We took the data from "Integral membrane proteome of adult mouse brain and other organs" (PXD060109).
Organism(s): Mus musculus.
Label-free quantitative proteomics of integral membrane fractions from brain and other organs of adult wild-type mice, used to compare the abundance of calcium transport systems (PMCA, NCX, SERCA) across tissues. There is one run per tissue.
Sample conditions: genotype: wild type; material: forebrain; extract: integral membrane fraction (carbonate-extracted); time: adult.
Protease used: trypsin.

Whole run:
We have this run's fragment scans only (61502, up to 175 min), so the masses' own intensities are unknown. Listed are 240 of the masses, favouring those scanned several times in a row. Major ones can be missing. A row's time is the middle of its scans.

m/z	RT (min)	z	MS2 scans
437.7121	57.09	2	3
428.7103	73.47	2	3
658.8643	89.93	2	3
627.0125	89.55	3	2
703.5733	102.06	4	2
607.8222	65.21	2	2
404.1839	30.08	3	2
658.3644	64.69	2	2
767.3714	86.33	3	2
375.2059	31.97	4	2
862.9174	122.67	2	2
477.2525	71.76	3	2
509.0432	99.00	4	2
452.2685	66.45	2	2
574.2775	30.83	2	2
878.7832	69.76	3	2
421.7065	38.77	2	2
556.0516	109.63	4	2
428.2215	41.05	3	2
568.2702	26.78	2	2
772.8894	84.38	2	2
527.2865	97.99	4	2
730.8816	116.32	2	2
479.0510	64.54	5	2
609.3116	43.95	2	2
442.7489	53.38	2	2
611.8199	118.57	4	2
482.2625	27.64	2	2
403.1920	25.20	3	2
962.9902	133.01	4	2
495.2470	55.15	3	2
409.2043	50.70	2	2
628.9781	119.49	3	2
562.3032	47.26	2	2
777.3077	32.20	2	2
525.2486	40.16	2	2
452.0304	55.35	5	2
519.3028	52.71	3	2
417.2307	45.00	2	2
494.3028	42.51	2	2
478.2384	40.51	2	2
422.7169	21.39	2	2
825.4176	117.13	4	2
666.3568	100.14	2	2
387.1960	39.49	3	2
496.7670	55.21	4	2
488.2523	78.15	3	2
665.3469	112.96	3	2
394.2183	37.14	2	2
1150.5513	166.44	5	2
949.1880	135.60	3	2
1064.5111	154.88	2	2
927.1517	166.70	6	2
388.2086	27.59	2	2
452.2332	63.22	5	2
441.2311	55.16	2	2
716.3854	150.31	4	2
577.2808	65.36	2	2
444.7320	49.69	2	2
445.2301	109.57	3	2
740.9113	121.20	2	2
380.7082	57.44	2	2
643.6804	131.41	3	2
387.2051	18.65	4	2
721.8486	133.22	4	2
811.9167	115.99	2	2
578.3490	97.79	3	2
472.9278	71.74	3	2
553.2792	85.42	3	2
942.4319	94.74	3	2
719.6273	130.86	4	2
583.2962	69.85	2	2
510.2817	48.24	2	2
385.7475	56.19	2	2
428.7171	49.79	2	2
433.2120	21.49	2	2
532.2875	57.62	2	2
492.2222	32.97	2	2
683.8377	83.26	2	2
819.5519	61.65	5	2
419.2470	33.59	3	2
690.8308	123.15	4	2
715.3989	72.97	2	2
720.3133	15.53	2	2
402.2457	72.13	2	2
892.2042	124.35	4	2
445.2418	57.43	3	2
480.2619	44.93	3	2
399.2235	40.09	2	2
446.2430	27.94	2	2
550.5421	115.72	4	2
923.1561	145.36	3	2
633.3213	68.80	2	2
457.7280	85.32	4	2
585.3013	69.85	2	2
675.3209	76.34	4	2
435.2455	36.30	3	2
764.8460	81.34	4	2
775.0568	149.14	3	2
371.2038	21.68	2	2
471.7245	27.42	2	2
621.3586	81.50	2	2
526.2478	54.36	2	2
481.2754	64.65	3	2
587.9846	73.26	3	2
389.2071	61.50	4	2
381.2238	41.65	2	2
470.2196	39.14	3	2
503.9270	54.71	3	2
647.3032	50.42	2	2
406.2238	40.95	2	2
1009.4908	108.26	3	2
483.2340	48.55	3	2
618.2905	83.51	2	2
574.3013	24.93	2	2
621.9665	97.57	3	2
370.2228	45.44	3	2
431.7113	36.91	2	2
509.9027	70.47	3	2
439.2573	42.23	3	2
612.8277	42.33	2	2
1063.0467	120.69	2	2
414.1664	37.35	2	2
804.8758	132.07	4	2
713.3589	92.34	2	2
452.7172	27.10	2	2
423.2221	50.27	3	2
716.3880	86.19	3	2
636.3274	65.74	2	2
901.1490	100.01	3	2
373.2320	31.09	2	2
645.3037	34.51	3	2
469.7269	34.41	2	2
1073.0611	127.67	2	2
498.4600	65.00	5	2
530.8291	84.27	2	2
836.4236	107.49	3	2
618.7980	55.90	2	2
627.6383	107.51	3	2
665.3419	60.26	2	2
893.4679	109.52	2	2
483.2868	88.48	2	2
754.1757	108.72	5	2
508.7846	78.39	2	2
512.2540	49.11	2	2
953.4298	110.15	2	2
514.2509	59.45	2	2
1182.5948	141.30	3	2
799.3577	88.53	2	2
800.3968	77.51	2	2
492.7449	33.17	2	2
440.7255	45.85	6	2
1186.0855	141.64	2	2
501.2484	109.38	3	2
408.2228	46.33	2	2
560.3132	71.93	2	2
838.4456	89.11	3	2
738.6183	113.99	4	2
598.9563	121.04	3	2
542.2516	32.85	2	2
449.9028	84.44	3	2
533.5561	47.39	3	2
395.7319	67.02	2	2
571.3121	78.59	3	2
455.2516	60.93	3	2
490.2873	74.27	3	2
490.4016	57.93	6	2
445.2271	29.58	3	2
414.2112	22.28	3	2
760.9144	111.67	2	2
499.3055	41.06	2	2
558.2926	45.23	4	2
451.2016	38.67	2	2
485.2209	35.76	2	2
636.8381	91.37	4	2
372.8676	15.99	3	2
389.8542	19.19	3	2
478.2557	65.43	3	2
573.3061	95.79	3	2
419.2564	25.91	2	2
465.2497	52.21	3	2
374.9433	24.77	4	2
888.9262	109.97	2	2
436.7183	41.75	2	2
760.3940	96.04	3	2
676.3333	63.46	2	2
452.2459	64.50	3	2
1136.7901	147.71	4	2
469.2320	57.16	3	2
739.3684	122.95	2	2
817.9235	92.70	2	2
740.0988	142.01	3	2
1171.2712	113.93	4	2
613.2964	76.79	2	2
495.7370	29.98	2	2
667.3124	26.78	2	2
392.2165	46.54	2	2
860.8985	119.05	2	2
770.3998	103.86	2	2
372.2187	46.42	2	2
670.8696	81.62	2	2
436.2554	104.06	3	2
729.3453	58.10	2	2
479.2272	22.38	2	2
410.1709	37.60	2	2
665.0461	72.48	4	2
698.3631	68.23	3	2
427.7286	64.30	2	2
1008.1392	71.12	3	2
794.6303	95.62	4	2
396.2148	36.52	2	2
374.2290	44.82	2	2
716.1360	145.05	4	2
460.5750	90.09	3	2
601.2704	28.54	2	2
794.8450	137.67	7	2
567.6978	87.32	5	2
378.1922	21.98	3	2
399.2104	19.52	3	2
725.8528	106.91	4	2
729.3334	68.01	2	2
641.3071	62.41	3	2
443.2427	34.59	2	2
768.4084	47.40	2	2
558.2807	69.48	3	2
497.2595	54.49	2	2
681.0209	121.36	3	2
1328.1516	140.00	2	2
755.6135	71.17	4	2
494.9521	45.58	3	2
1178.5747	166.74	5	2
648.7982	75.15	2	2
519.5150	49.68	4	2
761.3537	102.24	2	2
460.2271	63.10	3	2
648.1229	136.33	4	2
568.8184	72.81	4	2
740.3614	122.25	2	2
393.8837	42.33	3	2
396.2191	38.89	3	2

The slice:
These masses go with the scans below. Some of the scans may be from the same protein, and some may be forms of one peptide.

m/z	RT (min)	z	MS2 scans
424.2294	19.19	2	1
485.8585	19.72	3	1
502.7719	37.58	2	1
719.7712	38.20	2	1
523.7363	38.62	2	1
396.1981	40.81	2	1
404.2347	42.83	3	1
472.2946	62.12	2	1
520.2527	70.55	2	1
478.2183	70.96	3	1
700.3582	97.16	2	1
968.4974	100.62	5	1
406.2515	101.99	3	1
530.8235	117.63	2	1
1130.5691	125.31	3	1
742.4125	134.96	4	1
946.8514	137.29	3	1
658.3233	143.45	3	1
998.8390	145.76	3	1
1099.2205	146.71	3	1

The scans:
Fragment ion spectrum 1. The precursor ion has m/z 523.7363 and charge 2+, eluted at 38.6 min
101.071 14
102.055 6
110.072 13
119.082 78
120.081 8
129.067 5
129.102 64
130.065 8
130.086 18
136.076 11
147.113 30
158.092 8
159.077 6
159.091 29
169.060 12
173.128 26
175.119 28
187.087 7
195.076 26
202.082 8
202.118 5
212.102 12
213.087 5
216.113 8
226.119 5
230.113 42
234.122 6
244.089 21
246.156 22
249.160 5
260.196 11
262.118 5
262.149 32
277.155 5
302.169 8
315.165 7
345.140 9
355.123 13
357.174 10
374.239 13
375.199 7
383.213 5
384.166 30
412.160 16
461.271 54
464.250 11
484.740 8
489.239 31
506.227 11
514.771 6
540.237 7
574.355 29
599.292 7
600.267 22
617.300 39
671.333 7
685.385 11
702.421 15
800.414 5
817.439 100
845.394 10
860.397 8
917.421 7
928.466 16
Sequence: EGGWQNEAR - secure
From: SH3 and multiple ankyrin repeat domains protein 1 (Shank1, D3YZU1)
Fragment assignments: immonium Q 101.071, a1 102.055, y1-NH3 158.092, a2 159.077, immonium W 159.091, b2-H2O 169.060, y1 175.119, b3 244.089, y2 246.156, y3 375.199, b4-H2O 412.160, y4 489.239, y5-H2O 599.292, y5-NH3 600.267, y5 617.300, y7 860.397, y8 917.421
Another precursor seems to contribute: TQDQISNIK (2+), giving y1 147.113, b2 230.113, y2 260.196, b3 345.140, y3 374.239, y4 461.271, y5 574.355, y7 817.439

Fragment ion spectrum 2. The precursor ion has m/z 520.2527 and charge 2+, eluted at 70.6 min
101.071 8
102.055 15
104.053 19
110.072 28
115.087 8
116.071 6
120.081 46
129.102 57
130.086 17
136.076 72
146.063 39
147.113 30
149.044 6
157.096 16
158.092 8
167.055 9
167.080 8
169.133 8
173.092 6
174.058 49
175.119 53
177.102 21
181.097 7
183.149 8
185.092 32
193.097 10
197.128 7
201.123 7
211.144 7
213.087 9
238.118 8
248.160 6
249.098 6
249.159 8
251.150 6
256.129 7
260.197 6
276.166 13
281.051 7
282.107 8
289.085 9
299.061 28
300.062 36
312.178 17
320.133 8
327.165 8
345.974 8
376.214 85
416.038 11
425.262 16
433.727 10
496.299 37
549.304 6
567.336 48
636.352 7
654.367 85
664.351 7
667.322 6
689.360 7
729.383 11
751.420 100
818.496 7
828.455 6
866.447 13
Sequence: (ac)-MDPSAALHR - secure
From: Ras-related protein Rab-12 (Rab12, P35283)
Fragment assignments: immonium M 104.053, immonium H 110.072, a1 146.063, int(PS-CO) 157.096, y1-NH3 158.092, int(PS-H2O) 167.080, b1 174.058, y1 175.119, int(PS) 185.092, int(DP) 213.087, int(PSA-H2O) 238.118, int(LH) 251.150, int(PSA) 256.129, b2 289.085, y2 312.178, int(PSAA) 327.165, y7++ 376.214, y3 425.262, y8++ 433.727, y4 496.299, y5 567.336, y6-H2O 636.352, y6 654.367, y7 751.420, y8 866.447

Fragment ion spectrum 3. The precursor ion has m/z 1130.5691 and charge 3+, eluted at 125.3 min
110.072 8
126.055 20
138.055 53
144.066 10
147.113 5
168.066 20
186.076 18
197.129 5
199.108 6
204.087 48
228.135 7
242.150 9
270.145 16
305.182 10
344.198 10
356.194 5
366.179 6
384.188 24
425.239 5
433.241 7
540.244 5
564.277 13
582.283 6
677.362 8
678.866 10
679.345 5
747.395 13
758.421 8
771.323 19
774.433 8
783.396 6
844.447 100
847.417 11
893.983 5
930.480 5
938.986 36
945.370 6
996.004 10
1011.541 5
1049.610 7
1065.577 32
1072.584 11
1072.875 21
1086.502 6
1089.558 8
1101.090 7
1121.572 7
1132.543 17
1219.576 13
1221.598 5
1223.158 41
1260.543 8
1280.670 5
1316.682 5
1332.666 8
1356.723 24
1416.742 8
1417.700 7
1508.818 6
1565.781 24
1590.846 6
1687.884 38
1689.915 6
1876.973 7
Sequence: SSPTGGAGGSADPFAPVFVPPHPGISGGLGGALSGASR - probable
From: SH3 and multiple ankyrin repeat domains protein 1 (Shank1, D3YZU1)
Fragment assignments: immonium H 110.072, int(GGL) 228.135, int(GAL) 242.150, int(PVF) 344.198, int(PTGGA) 384.188, b7-H2O 540.244, y16++ 678.866, y17++ 747.395, y19++ 844.447, y20++ 893.983, y23++ 1065.577, y13 1089.558, y24++ 1101.090, y26++ 1223.158, b15 1260.543, y27++ 1280.670, y16 1356.723, y18 1590.846, y19 1687.884

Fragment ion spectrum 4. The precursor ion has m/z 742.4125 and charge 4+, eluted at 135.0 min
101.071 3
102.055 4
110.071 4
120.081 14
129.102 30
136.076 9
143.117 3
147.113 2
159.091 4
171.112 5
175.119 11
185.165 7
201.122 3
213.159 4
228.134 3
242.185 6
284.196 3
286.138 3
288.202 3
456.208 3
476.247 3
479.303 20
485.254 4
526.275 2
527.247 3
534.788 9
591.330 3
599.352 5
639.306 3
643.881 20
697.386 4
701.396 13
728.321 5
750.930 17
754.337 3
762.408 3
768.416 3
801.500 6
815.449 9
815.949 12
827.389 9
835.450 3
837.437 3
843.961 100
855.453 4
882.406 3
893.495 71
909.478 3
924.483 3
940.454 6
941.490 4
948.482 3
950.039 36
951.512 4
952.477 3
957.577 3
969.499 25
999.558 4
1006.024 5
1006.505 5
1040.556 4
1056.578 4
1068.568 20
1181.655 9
Sequence: KIPTGAEASNVLVGEVDTLDRPIVAFVR - secure
From: Electroneutral sodium bicarbonate exchanger 1 (Slc4a8, Q8JZR6)
Fragment assignments: immonium E 102.055, immonium F 120.081, int(VA-CO) 143.117, int(VA) 171.112, y1 175.119, int(VL-CO) 185.165, int(VL) 213.159, b2 242.185, int(IVA) 284.196, int(VGE) 286.138, int(PTGAE) 456.208, b10-H2O++ 476.247, y8++ 479.303, b10++ 485.254, b11-NH3++ 526.275, int(PTGAEA) 527.247, b11++ 534.788, b12++ 591.330, y11++ 643.881, b7 697.386, y12++ 701.396, y13++ 750.930, y7 801.500, y14++ 815.449, y14++ isotope 815.949, y15-NH3++ 835.450, y15++ 843.961, b9 855.453, y16++ 893.495, y17++ 950.039, b10-NH3 952.477, b10 969.499, b11 1068.568, b12 1181.655

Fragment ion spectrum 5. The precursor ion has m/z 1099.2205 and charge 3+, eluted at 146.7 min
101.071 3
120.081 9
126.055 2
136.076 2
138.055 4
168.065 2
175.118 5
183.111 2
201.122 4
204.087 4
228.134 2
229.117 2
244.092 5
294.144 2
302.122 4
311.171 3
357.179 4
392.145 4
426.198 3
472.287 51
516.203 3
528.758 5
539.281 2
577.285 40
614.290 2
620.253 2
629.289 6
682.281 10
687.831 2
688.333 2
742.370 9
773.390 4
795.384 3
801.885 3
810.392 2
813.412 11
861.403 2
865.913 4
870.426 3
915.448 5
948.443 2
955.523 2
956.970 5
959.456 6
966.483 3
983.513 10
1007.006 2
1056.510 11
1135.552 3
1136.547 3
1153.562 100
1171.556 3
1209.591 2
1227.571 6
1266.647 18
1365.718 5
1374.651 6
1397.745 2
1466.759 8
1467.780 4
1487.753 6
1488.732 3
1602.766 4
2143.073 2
Sequence: ERDDLLAGIDEFLDQVTVLPPGEWDPSIR - secure
From: Electroneutral sodium bicarbonate exchanger 1 (Slc4a8, Q8JZR6)
Fragment assignments: immonium Q 101.071, immonium F 120.081, y1 175.118, int(VT-H2O) 183.111, int(VT) 201.122, y4-NH3++ 228.134, int(DL) 229.117, int(DQ) 244.092, int(DEF) 392.145, y4 472.287, b4 516.203, y9++ 528.758, y10++ 577.285, b11++ 614.290, b5 629.289, int(PPGEWD) 682.281, b12++ 687.831, b12++ isotope 688.333, b6 742.370, y6 773.390, b14++ 801.885, b7 813.412, b15++ 865.913, b8 870.426, b16++ 915.448, a9 955.523, b17-H2O++ 956.970, y8 959.456, b9-NH3 966.483, b9 983.513, y9 1056.510, y10-H2O 1135.552, y10-H2O isotope 1136.547, y10 1153.562, y11 1266.647, y12 1365.718, b12 1374.651, y13 1466.759, b14 1602.766, b19 2143.073

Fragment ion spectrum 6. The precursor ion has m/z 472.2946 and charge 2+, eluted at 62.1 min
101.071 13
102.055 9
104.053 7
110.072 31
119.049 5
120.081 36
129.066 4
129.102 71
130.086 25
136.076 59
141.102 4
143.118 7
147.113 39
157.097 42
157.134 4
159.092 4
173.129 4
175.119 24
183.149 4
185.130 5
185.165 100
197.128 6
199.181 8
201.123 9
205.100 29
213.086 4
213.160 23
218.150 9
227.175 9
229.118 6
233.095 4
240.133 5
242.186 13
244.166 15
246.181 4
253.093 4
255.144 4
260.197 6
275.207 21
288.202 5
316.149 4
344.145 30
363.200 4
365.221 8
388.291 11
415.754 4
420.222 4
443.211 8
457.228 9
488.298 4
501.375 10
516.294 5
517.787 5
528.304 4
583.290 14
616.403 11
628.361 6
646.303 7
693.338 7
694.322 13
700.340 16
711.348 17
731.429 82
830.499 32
Sequence: LVDDILKK - secure
From: Ras-related protein Rab-12 (Rab12, P35283)
Fragment assignments: y1-H2O 129.102, y1-NH3 130.086, y1 147.113, a2 185.165, b2 213.160, y2 275.207, int(DDI) 344.145, y3 388.291, y7++ 415.754, b4 443.211, int(DDIL) 457.228, y4 501.375, y5 616.403, y6 731.429, y7 830.499

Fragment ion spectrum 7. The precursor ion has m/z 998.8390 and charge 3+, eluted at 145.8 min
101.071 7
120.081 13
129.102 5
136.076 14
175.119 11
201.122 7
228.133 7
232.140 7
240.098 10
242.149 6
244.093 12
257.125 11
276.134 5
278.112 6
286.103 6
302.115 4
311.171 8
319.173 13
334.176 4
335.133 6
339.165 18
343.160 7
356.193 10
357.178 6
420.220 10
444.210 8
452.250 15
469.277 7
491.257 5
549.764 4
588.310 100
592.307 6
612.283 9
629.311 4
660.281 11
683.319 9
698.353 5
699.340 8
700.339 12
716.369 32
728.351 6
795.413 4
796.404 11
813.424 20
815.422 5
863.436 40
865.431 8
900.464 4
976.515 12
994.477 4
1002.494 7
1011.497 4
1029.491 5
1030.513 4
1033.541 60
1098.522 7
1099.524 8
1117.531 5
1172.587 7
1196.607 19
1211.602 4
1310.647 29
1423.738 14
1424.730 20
Sequence: QQVLC(cam)ALSESLQDVLNYGLFQPATSGR - secure
From: SH3 and multiple ankyrin repeat domains protein 1 (Shank1, D3YZU1)
Fragment assignments: a1 101.071, immonium F 120.081, immonium Y 136.076, y1 175.119, int(LS) 201.122, int(QV) 228.133, y2 232.140, b2-NH3 240.098, int(LQ) 242.149, int(QD) 244.093, b2 257.125, int(FQ) 276.134, int(NY) 278.112, y3 319.173, int(YGL) 334.176, int(NYG) 335.133, b3-NH3 339.165, int(QDV) 343.160, b3 356.193, int(LQD) 357.178, y4 420.220, int(SLQD) 444.210, b4-NH3 452.250, b4 469.277, y5 491.257, y6 588.310, b5-NH3 612.283, b5 629.311, b6-NH3 683.319, y7-H2O 698.353, y7-NH3 699.340, b6 700.339, y7 716.369, b7-H2O 795.413, b7-NH3 796.404, b7 813.424, y8 863.436, b8 900.464, y9 976.515, b9-H2O 1011.497, y10 1033.541, b10-H2O 1098.522, b10-H2O isotope 1099.524, y11 1196.607, b11-H2O 1211.602, y12 1310.647, y13 1423.738, y26-H2O++ 1424.730

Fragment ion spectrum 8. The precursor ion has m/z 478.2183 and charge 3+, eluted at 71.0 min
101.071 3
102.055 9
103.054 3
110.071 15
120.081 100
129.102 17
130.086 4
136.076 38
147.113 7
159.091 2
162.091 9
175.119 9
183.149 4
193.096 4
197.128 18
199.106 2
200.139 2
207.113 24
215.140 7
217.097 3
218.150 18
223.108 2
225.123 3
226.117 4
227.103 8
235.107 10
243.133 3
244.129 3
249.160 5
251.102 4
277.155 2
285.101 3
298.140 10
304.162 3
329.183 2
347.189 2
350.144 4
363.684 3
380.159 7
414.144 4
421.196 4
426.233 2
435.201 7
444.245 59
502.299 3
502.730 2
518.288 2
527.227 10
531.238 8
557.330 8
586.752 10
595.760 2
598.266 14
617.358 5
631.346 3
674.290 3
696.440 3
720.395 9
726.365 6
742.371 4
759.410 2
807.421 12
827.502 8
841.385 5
Sequence: ELEGYDKYMER - secure
From: Leucine-rich repeat-containing protein 57 (Lrrc57, Q9D1G5)
Fragment assignments: a1 102.055, immonium Y 136.076, y1 175.119, a2 215.140, b2-H2O 225.123, b2 243.133, y2 304.162, y5++ 363.684, y6++ 421.196, y3 435.201, y7++ 502.730, y8++ 531.238, y9-H2O++ 586.752, y9++ 595.760, y4 598.266, y5 726.365, y6 841.385
Another precursor seems to contribute: FSYIPEAK (2+), giving y1 147.113, y2 218.150, b2 235.107, y3 347.189, y4 444.245, y5 557.330, y6 720.395, y7 807.421

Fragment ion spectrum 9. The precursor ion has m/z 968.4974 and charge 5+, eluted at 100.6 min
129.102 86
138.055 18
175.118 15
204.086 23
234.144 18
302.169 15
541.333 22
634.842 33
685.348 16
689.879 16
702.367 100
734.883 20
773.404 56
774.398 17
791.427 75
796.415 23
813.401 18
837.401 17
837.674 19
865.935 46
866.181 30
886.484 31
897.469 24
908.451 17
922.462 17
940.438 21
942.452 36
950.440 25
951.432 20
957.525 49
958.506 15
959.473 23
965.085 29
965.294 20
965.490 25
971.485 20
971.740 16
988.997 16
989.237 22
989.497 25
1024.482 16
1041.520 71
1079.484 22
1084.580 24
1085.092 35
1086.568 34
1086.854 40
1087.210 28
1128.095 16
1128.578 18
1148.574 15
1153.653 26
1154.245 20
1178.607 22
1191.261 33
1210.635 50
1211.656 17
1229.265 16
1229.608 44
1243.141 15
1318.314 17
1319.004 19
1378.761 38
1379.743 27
Sequence: not identified

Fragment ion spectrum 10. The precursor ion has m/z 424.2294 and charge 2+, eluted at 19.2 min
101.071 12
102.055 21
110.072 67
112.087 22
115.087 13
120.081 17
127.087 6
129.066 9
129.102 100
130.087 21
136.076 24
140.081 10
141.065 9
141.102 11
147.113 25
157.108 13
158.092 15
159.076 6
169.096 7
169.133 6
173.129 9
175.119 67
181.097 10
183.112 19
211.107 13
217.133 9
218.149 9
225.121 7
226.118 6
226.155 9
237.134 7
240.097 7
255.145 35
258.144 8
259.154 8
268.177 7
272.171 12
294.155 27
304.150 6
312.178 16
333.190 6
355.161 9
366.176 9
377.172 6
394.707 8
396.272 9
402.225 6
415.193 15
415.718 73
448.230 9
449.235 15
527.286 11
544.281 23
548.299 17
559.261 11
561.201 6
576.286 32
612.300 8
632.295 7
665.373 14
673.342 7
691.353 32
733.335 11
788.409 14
Sequence: RFSGQPR - secure
From: E3 ubiquitin-protein ligase RNF170 (Rnf170, Q8CBG9)
Fragment assignments: immonium Q 101.071, immonium R-NH3 112.087, immonium F 120.081, y1-H2O 157.108, y1-NH3 158.092, y1 175.119, y2-NH3 255.145, y2 272.171, parent-NH3++ 415.718, b4 448.230, y5 544.281, b5-NH3 559.261, b5 576.286, b6 673.342, y6 691.353

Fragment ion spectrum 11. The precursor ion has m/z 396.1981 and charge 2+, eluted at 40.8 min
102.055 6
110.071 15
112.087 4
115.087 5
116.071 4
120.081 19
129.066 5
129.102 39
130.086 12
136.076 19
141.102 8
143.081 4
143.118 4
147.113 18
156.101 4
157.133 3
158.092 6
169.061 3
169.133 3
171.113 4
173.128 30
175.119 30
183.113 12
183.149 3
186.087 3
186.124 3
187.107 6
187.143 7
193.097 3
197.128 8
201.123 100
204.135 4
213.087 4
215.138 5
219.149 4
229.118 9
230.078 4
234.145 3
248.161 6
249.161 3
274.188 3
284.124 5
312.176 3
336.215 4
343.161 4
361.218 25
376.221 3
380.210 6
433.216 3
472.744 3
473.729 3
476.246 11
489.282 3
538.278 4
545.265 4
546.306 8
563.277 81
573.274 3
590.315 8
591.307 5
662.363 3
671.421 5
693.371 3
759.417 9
Sequence: DLSDSVR - probable
From: Electroneutral sodium bicarbonate exchanger 1 (Slc4a8, Q8JZR6) (or a close relative)
Fragment assignments: immonium R-NH3 112.087, y1-NH3 158.092, y1 175.119, int(SV) 187.107, a2 201.123, b2 229.118, y2 274.188, y3 361.218, y4 476.246, y5-H2O 545.265, y5 563.277

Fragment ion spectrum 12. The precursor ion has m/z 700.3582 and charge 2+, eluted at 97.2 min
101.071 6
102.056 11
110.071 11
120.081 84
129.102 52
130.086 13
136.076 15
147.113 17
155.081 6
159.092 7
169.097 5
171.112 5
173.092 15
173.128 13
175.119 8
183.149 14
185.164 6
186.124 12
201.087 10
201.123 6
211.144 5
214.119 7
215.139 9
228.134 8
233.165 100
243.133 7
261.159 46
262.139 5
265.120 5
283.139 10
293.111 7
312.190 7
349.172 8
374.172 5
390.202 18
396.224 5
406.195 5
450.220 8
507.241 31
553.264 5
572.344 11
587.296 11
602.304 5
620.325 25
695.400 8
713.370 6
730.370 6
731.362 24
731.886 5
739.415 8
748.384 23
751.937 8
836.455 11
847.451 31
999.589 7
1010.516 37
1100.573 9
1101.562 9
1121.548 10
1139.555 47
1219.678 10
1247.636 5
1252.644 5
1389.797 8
Sequence: FLEYVQLGTSDK - secure
From: SH3 and multiple ankyrin repeat domains protein 1 (Shank1, D3YZU1)
Fragment assignments: immonium Q 101.071, immonium E 102.056, immonium F 120.081, y1-H2O 129.102, y1-NH3 130.086, immonium Y 136.076, y1 147.113, int(LG) 171.112, int(LE-CO) 215.139, int(VQ) 228.134, a2 233.165, int(LE) 243.133, b2 261.159, y2 262.139, int(EY-CO) 265.120, int(EY) 293.111, y3 349.172, b3 390.202, int(LEY) 406.195, y4 450.220, y5 507.241, b4 553.264, y6 620.325, y7-H2O 730.370, y7-NH3 731.362, y7 748.384, y8 847.451, y9 1010.516, b10-NH3 1121.548, y10 1139.555, y11 1252.644

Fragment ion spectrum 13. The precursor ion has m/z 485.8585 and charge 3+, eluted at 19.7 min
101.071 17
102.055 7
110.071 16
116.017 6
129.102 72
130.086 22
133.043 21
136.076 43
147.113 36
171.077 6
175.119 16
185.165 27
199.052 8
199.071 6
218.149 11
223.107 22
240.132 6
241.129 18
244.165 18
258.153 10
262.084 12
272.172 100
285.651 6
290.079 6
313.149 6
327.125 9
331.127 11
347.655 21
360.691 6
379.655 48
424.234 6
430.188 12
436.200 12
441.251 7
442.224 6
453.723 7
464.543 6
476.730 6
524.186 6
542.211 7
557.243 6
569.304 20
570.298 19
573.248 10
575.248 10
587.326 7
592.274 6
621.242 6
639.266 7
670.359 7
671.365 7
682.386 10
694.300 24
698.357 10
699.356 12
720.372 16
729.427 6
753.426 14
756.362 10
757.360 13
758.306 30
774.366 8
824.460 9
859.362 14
Sequence: C(cam)ESGYTGQHC(cam)EK - probable
From: Tomoregulin-1 (Tmeff1, Q6PFE7)
Fragment assignments: immonium Q 101.071, immonium E 102.055, immonium H 110.071, y1-H2O 129.102, y1-NH3 130.086, a1 133.043, immonium Y 136.076, y1 147.113, a2 262.084, b2 290.079, y7++ 430.188, y4 573.248, y11-H2O++ 639.266, y6 758.306, y7 859.362

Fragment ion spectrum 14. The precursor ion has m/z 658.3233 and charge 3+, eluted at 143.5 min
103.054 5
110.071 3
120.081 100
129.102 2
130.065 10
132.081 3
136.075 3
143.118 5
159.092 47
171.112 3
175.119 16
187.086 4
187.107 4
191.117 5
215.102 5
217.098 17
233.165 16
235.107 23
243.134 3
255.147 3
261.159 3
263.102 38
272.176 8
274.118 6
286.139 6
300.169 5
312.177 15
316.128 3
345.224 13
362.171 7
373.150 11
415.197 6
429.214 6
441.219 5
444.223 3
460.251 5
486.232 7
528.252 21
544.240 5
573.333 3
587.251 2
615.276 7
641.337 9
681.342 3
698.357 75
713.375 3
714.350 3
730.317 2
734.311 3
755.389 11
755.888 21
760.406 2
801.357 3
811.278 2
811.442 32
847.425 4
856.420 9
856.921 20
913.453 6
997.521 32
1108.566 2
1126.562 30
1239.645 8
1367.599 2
Sequence: FDVADWLEWLGLSEHR - secure
From: SH3 and multiple ankyrin repeat domains protein 1 (Shank1, D3YZU1)
Fragment assignments: immonium H 110.071, immonium F 120.081, int(VA-CO) 143.118, immonium W 159.092, int(VA) 171.112, y1 175.119, int(DV-CO) 187.107, int(DV) 215.102, a2 235.107, int(LE) 243.134, b2 263.102, int(WL-CO) 272.176, int(DVA) 286.139, int(WL) 300.169, y2 312.177, int(EW) 316.128, b3 362.171, int(ADW) 373.150, b4-H2O 415.197, int(WLE) 429.214, y3 441.219, int(ADWL) 486.232, y4 528.252, int(DWLE) 544.240, y5 641.337, y6 698.357, b6 734.311, y7 811.442, y14-NH3++ 847.425, y15++ 913.453, y8 997.521, y9 1126.562, y10 1239.645

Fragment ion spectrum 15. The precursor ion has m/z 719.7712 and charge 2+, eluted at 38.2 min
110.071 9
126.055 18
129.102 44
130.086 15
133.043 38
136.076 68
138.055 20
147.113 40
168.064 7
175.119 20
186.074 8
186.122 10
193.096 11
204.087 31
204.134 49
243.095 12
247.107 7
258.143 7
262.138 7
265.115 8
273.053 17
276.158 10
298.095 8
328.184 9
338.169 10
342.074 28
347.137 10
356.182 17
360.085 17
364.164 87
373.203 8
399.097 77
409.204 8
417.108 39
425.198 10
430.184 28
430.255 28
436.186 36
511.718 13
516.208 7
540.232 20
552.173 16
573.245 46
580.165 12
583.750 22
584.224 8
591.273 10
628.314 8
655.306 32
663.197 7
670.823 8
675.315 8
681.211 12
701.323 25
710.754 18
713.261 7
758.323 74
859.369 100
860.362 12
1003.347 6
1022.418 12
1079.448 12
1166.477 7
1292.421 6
Against scan 13, the neutral mass is about 17.03 Da lighter. The peaks in common include that scan's y1, y4, y6, y7 and y7++. Moved by the same mass: that scan's b2 to 273.053.
Sequence: C(pyrocam)ESGYTGQHC(cam)EK - favoured
From: Tomoregulin-1 (Tmeff1, Q6PFE7), if the peptide is right
Fragment assignments: immonium H 110.071, y1-H2O 129.102, y1-NH3 130.086, immonium C(cam) 133.043, immonium Y 136.076, y1 147.113, int(YT-H2O) 247.107, y2-H2O 258.143, int(YT) 265.115, b2 273.053, y2 276.158, int(HC(cam)) 298.095, b3-H2O 342.074, b3 360.085, b4-H2O 399.097, b4 417.108, y7++ 430.184, y3 436.186, y8++ 511.718, y9++ 540.232, a5 552.173, y4 573.245, b5 580.165, y10++ 583.750, b6-H2O 663.197, b6 681.211, parent-H2O++ 710.754, y6 758.323, y7 859.369, b9 1003.347, y8 1022.418, y9 1079.448, y10 1166.477, b11 1292.421

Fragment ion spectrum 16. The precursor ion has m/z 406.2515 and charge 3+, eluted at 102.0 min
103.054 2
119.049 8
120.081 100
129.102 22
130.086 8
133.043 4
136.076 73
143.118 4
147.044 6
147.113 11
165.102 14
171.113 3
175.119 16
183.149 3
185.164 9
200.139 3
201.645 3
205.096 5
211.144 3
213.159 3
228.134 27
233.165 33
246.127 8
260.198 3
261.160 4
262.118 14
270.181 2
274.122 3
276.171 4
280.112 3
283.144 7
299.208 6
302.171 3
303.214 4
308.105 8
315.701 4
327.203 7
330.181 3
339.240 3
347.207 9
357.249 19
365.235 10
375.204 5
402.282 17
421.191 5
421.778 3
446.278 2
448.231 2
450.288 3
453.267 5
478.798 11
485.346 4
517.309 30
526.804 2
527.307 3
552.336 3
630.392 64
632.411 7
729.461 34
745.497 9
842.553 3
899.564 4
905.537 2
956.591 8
Sequence: LFGGLVLDVKR - secure
From: Electroneutral sodium bicarbonate exchanger 1 (Slc4a8, Q8JZR6)
Fragment assignments: immonium F 120.081, int(GL-CO) 143.118, int(GL) 171.113, y1 175.119, int(LV-CO) 185.164, y3++ 201.645, int(FG) 205.096, int(LV) 213.159, int(GGL) 228.134, a2 233.165, b2 261.160, int(FGG) 262.118, int(GLV) 270.181, y2 303.214, y5++ 315.701, int(GGLV) 327.203, a4 347.207, y6++ 365.235, b4 375.204, y3 402.282, y7++ 421.778, y8++ 450.288, y9++ 478.798, y4 517.309, y10++ 552.336, y5 630.392, y6 729.461, y7 842.553, y8 899.564, y9 956.591

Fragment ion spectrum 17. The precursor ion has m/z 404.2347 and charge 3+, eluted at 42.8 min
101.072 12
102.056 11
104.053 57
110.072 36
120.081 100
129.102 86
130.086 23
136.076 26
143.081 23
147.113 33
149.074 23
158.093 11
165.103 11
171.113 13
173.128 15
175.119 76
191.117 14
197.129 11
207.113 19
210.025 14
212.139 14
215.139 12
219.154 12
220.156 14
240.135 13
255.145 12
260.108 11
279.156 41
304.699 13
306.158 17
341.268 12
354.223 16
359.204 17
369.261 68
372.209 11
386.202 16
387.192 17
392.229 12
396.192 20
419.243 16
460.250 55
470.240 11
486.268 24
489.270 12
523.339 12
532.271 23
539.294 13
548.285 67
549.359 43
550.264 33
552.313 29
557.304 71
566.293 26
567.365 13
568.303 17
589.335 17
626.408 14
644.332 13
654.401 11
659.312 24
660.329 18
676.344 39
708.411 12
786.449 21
Sequence: RVLPTSPTSPR - secure
From: SH3 and multiple ankyrin repeat domains protein 1 (Shank1, D3YZU1)
Fragment assignments: b2-NH3++ 120.081, y1-NH3 158.093, y1 175.119, y2-NH3 255.145, y5++ 279.156, a3 341.268, y3 359.204, b3 369.261, y4 460.250, y5-H2O 539.294, y5 557.304, b5 567.365, y6 644.332

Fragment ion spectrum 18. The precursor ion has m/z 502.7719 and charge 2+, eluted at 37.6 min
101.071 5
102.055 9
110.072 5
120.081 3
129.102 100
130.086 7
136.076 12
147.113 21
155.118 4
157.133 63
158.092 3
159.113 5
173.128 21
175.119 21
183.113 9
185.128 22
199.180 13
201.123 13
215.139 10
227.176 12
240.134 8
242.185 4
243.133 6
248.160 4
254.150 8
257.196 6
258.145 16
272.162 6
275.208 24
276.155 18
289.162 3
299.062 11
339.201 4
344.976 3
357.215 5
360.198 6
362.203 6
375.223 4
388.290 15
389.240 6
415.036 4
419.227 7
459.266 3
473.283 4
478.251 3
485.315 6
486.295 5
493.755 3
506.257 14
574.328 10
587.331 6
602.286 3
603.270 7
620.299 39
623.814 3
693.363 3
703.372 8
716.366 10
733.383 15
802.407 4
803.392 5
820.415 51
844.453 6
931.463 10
Sequence: ALSINSGNTK - secure
From: Electroneutral sodium bicarbonate exchanger 1 (Slc4a8, Q8JZR6)
Fragment assignments: y1-H2O 129.102, y1-NH3 130.086, y1 147.113, a2 157.133, b2 185.128, y2 248.160, b3-H2O 254.150, b3 272.162, y3 362.203, y4 419.227, y5 506.257, y6-H2O 602.286, y6-NH3 603.270, y6 620.299, y7 733.383, y8-H2O 802.407, y8-NH3 803.392, y8 820.415

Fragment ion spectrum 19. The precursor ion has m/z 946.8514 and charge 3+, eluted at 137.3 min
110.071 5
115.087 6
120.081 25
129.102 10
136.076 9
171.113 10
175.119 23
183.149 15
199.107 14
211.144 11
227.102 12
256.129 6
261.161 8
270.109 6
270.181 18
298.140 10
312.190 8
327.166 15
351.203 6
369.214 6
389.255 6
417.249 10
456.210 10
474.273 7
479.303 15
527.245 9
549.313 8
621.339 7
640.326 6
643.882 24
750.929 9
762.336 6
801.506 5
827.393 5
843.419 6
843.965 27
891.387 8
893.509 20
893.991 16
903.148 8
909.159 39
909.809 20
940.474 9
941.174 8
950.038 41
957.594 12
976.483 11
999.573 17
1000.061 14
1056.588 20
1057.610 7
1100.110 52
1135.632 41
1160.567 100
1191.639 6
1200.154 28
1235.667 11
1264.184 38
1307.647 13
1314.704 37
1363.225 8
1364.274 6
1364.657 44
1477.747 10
Against scan 4, the neutral mass is about 128.09 Da lighter. Recurring here: scan 4's y1, y7, y8++, y11++, y13++, y15++ and y17++. Moved by the same mass: scan 4's b11 to 940.474 (b10 here).
Sequence: IPTGAEASNVLVGEVDTLDRPIVAFVR - secure
From: Electroneutral sodium bicarbonate exchanger 1 (Slc4a8, Q8JZR6)
Fragment assignments: immonium F 120.081, int(VA) 171.113, y1 175.119, a2 183.149, int(PT) 199.107, b2 211.144, int(PTG) 256.129, int(LVG) 270.181, b3 312.190, int(PTGA) 327.166, b4-H2O 351.203, b4 369.214, int(VAFV) 417.249, int(PTGAE) 456.210, y8++ 479.303, int(PTGAEA) 527.245, b7 640.326, y11++ 643.882, y13++ 750.929, y7 801.506, y15++ 843.965, y26+++ 909.159, b10 940.474, parent-NH3+++ 941.174, y17++ 950.038, y8 957.594, y18++ 999.573, y19++ 1056.588, y20++ 1100.110, y21++ 1135.632, b13-H2O 1191.639, y22++ 1200.154, y23++ 1235.667, y24++ 1264.184, y25++ 1314.704, y26++ 1363.225

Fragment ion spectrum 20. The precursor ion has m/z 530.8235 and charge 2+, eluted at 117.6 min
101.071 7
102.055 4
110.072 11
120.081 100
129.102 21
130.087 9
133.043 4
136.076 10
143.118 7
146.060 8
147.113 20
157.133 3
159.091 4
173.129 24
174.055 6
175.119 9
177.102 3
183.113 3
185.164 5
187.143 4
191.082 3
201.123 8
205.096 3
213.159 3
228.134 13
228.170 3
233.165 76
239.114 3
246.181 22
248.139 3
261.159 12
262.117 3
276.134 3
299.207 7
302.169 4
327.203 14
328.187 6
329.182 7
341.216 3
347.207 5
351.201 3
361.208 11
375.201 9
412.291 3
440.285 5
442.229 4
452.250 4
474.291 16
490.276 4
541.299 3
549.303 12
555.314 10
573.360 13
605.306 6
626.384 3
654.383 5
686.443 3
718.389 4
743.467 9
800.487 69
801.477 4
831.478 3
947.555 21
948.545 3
Compared with scan 16, this peptide measures about 156.10 Da lighter. The peaks in common include that scan's b2 and b4. Shifted by that mass: scan 16's y2 to 147.113 (y1 here), y3 to 246.181 (y2 here), y4 to 361.208 (y3 here), y5 to 474.291 (y4 here), y6 to 573.360 (y5 here).
Sequence: LFGGLVLDVK - secure
From: Electroneutral sodium bicarbonate exchanger 1 (Slc4a8, Q8JZR6)
Fragment assignments: immonium F 120.081, y1-H2O 129.102, y1-NH3 130.087, y1 147.113, int(FG-CO) 177.102, int(LV-CO) 185.164, int(FG) 205.096, int(LV) 213.159, int(GGL) 228.134, y2-H2O 228.170, a2 233.165, y2 246.181, b2 261.159, int(FGG) 262.117, int(GGLV) 327.203, int(VLD) 328.187, a4 347.207, y3 361.208, b4 375.201, y4 474.291, y5 573.360, y6 686.443, y7 743.467, y8 800.487, y9 947.555

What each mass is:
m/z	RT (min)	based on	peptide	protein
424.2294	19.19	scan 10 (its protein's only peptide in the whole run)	RFSGQPR	Rnf170 (rests on one peptide)
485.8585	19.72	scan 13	C(cam)ESGYTGQHC(cam)EK	Tmeff1
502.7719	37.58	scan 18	ALSINSGNTK	Slc4a8
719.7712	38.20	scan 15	C(pyrocam)ESGYTGQHC(cam)EK (uncertain)	Tmeff1, if the peptide is right
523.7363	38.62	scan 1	EGGWQNEAR	Shank1
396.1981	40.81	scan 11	DLSDSVR	Slc4a8 (or a close relative)
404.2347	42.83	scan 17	RVLPTSPTSPR	Shank1
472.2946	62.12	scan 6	LVDDILKK	Rab12
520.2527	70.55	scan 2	(ac)-MDPSAALHR	Rab12
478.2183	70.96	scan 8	ELEGYDKYMER	Lrrc57
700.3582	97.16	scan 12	FLEYVQLGTSDK	Shank1
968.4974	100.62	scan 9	unknown	-
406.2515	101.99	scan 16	LFGGLVLDVKR	Slc4a8
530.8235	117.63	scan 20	LFGGLVLDVK	Slc4a8
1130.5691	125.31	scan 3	SSPTGGAGGSADPFAPVFVPPHPGISGGLGGALSGASR	Shank1
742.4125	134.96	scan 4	KIPTGAEASNVLVGEVDTLDRPIVAFVR	Slc4a8
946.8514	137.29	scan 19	IPTGAEASNVLVGEVDTLDRPIVAFVR	Slc4a8
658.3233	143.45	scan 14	FDVADWLEWLGLSEHR	Shank1
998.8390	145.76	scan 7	QQVLC(cam)ALSESLQDVLNYGLFQPATSGR	Shank1
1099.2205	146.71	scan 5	ERDDLLAGIDEFLDQVTVLPPGEWDPSIR	Slc4a8

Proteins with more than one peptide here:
- Scans 1, 3, 7, 12, 14 and 17: 6 peptides of SH3 and multiple ankyrin repeat domains protein 1 (Shank1, D3YZU1). These scans cover residues 101-127, 183-194, 1247-1255, 1531-1541, 2043-2080 and 2107-2122 of its 2167 residues.
- Scans 2 and 6: 2 peptides of Ras-related protein Rab-12 (Rab12, P35283). These scans cover residues 1-9 and 199-206 of its 243 residues.
- Scans 4, 5, 11, 16, 18, 19 and 20: 7 peptides of Electroneutral sodium bicarbonate exchanger 1 (Slc4a8, Q8JZR6). These scans cover residues 203-209, 291-318, 376-404, 449-459 and 1074-1083 of its 1089 residues. 1 of the peptides could also come from a close relative.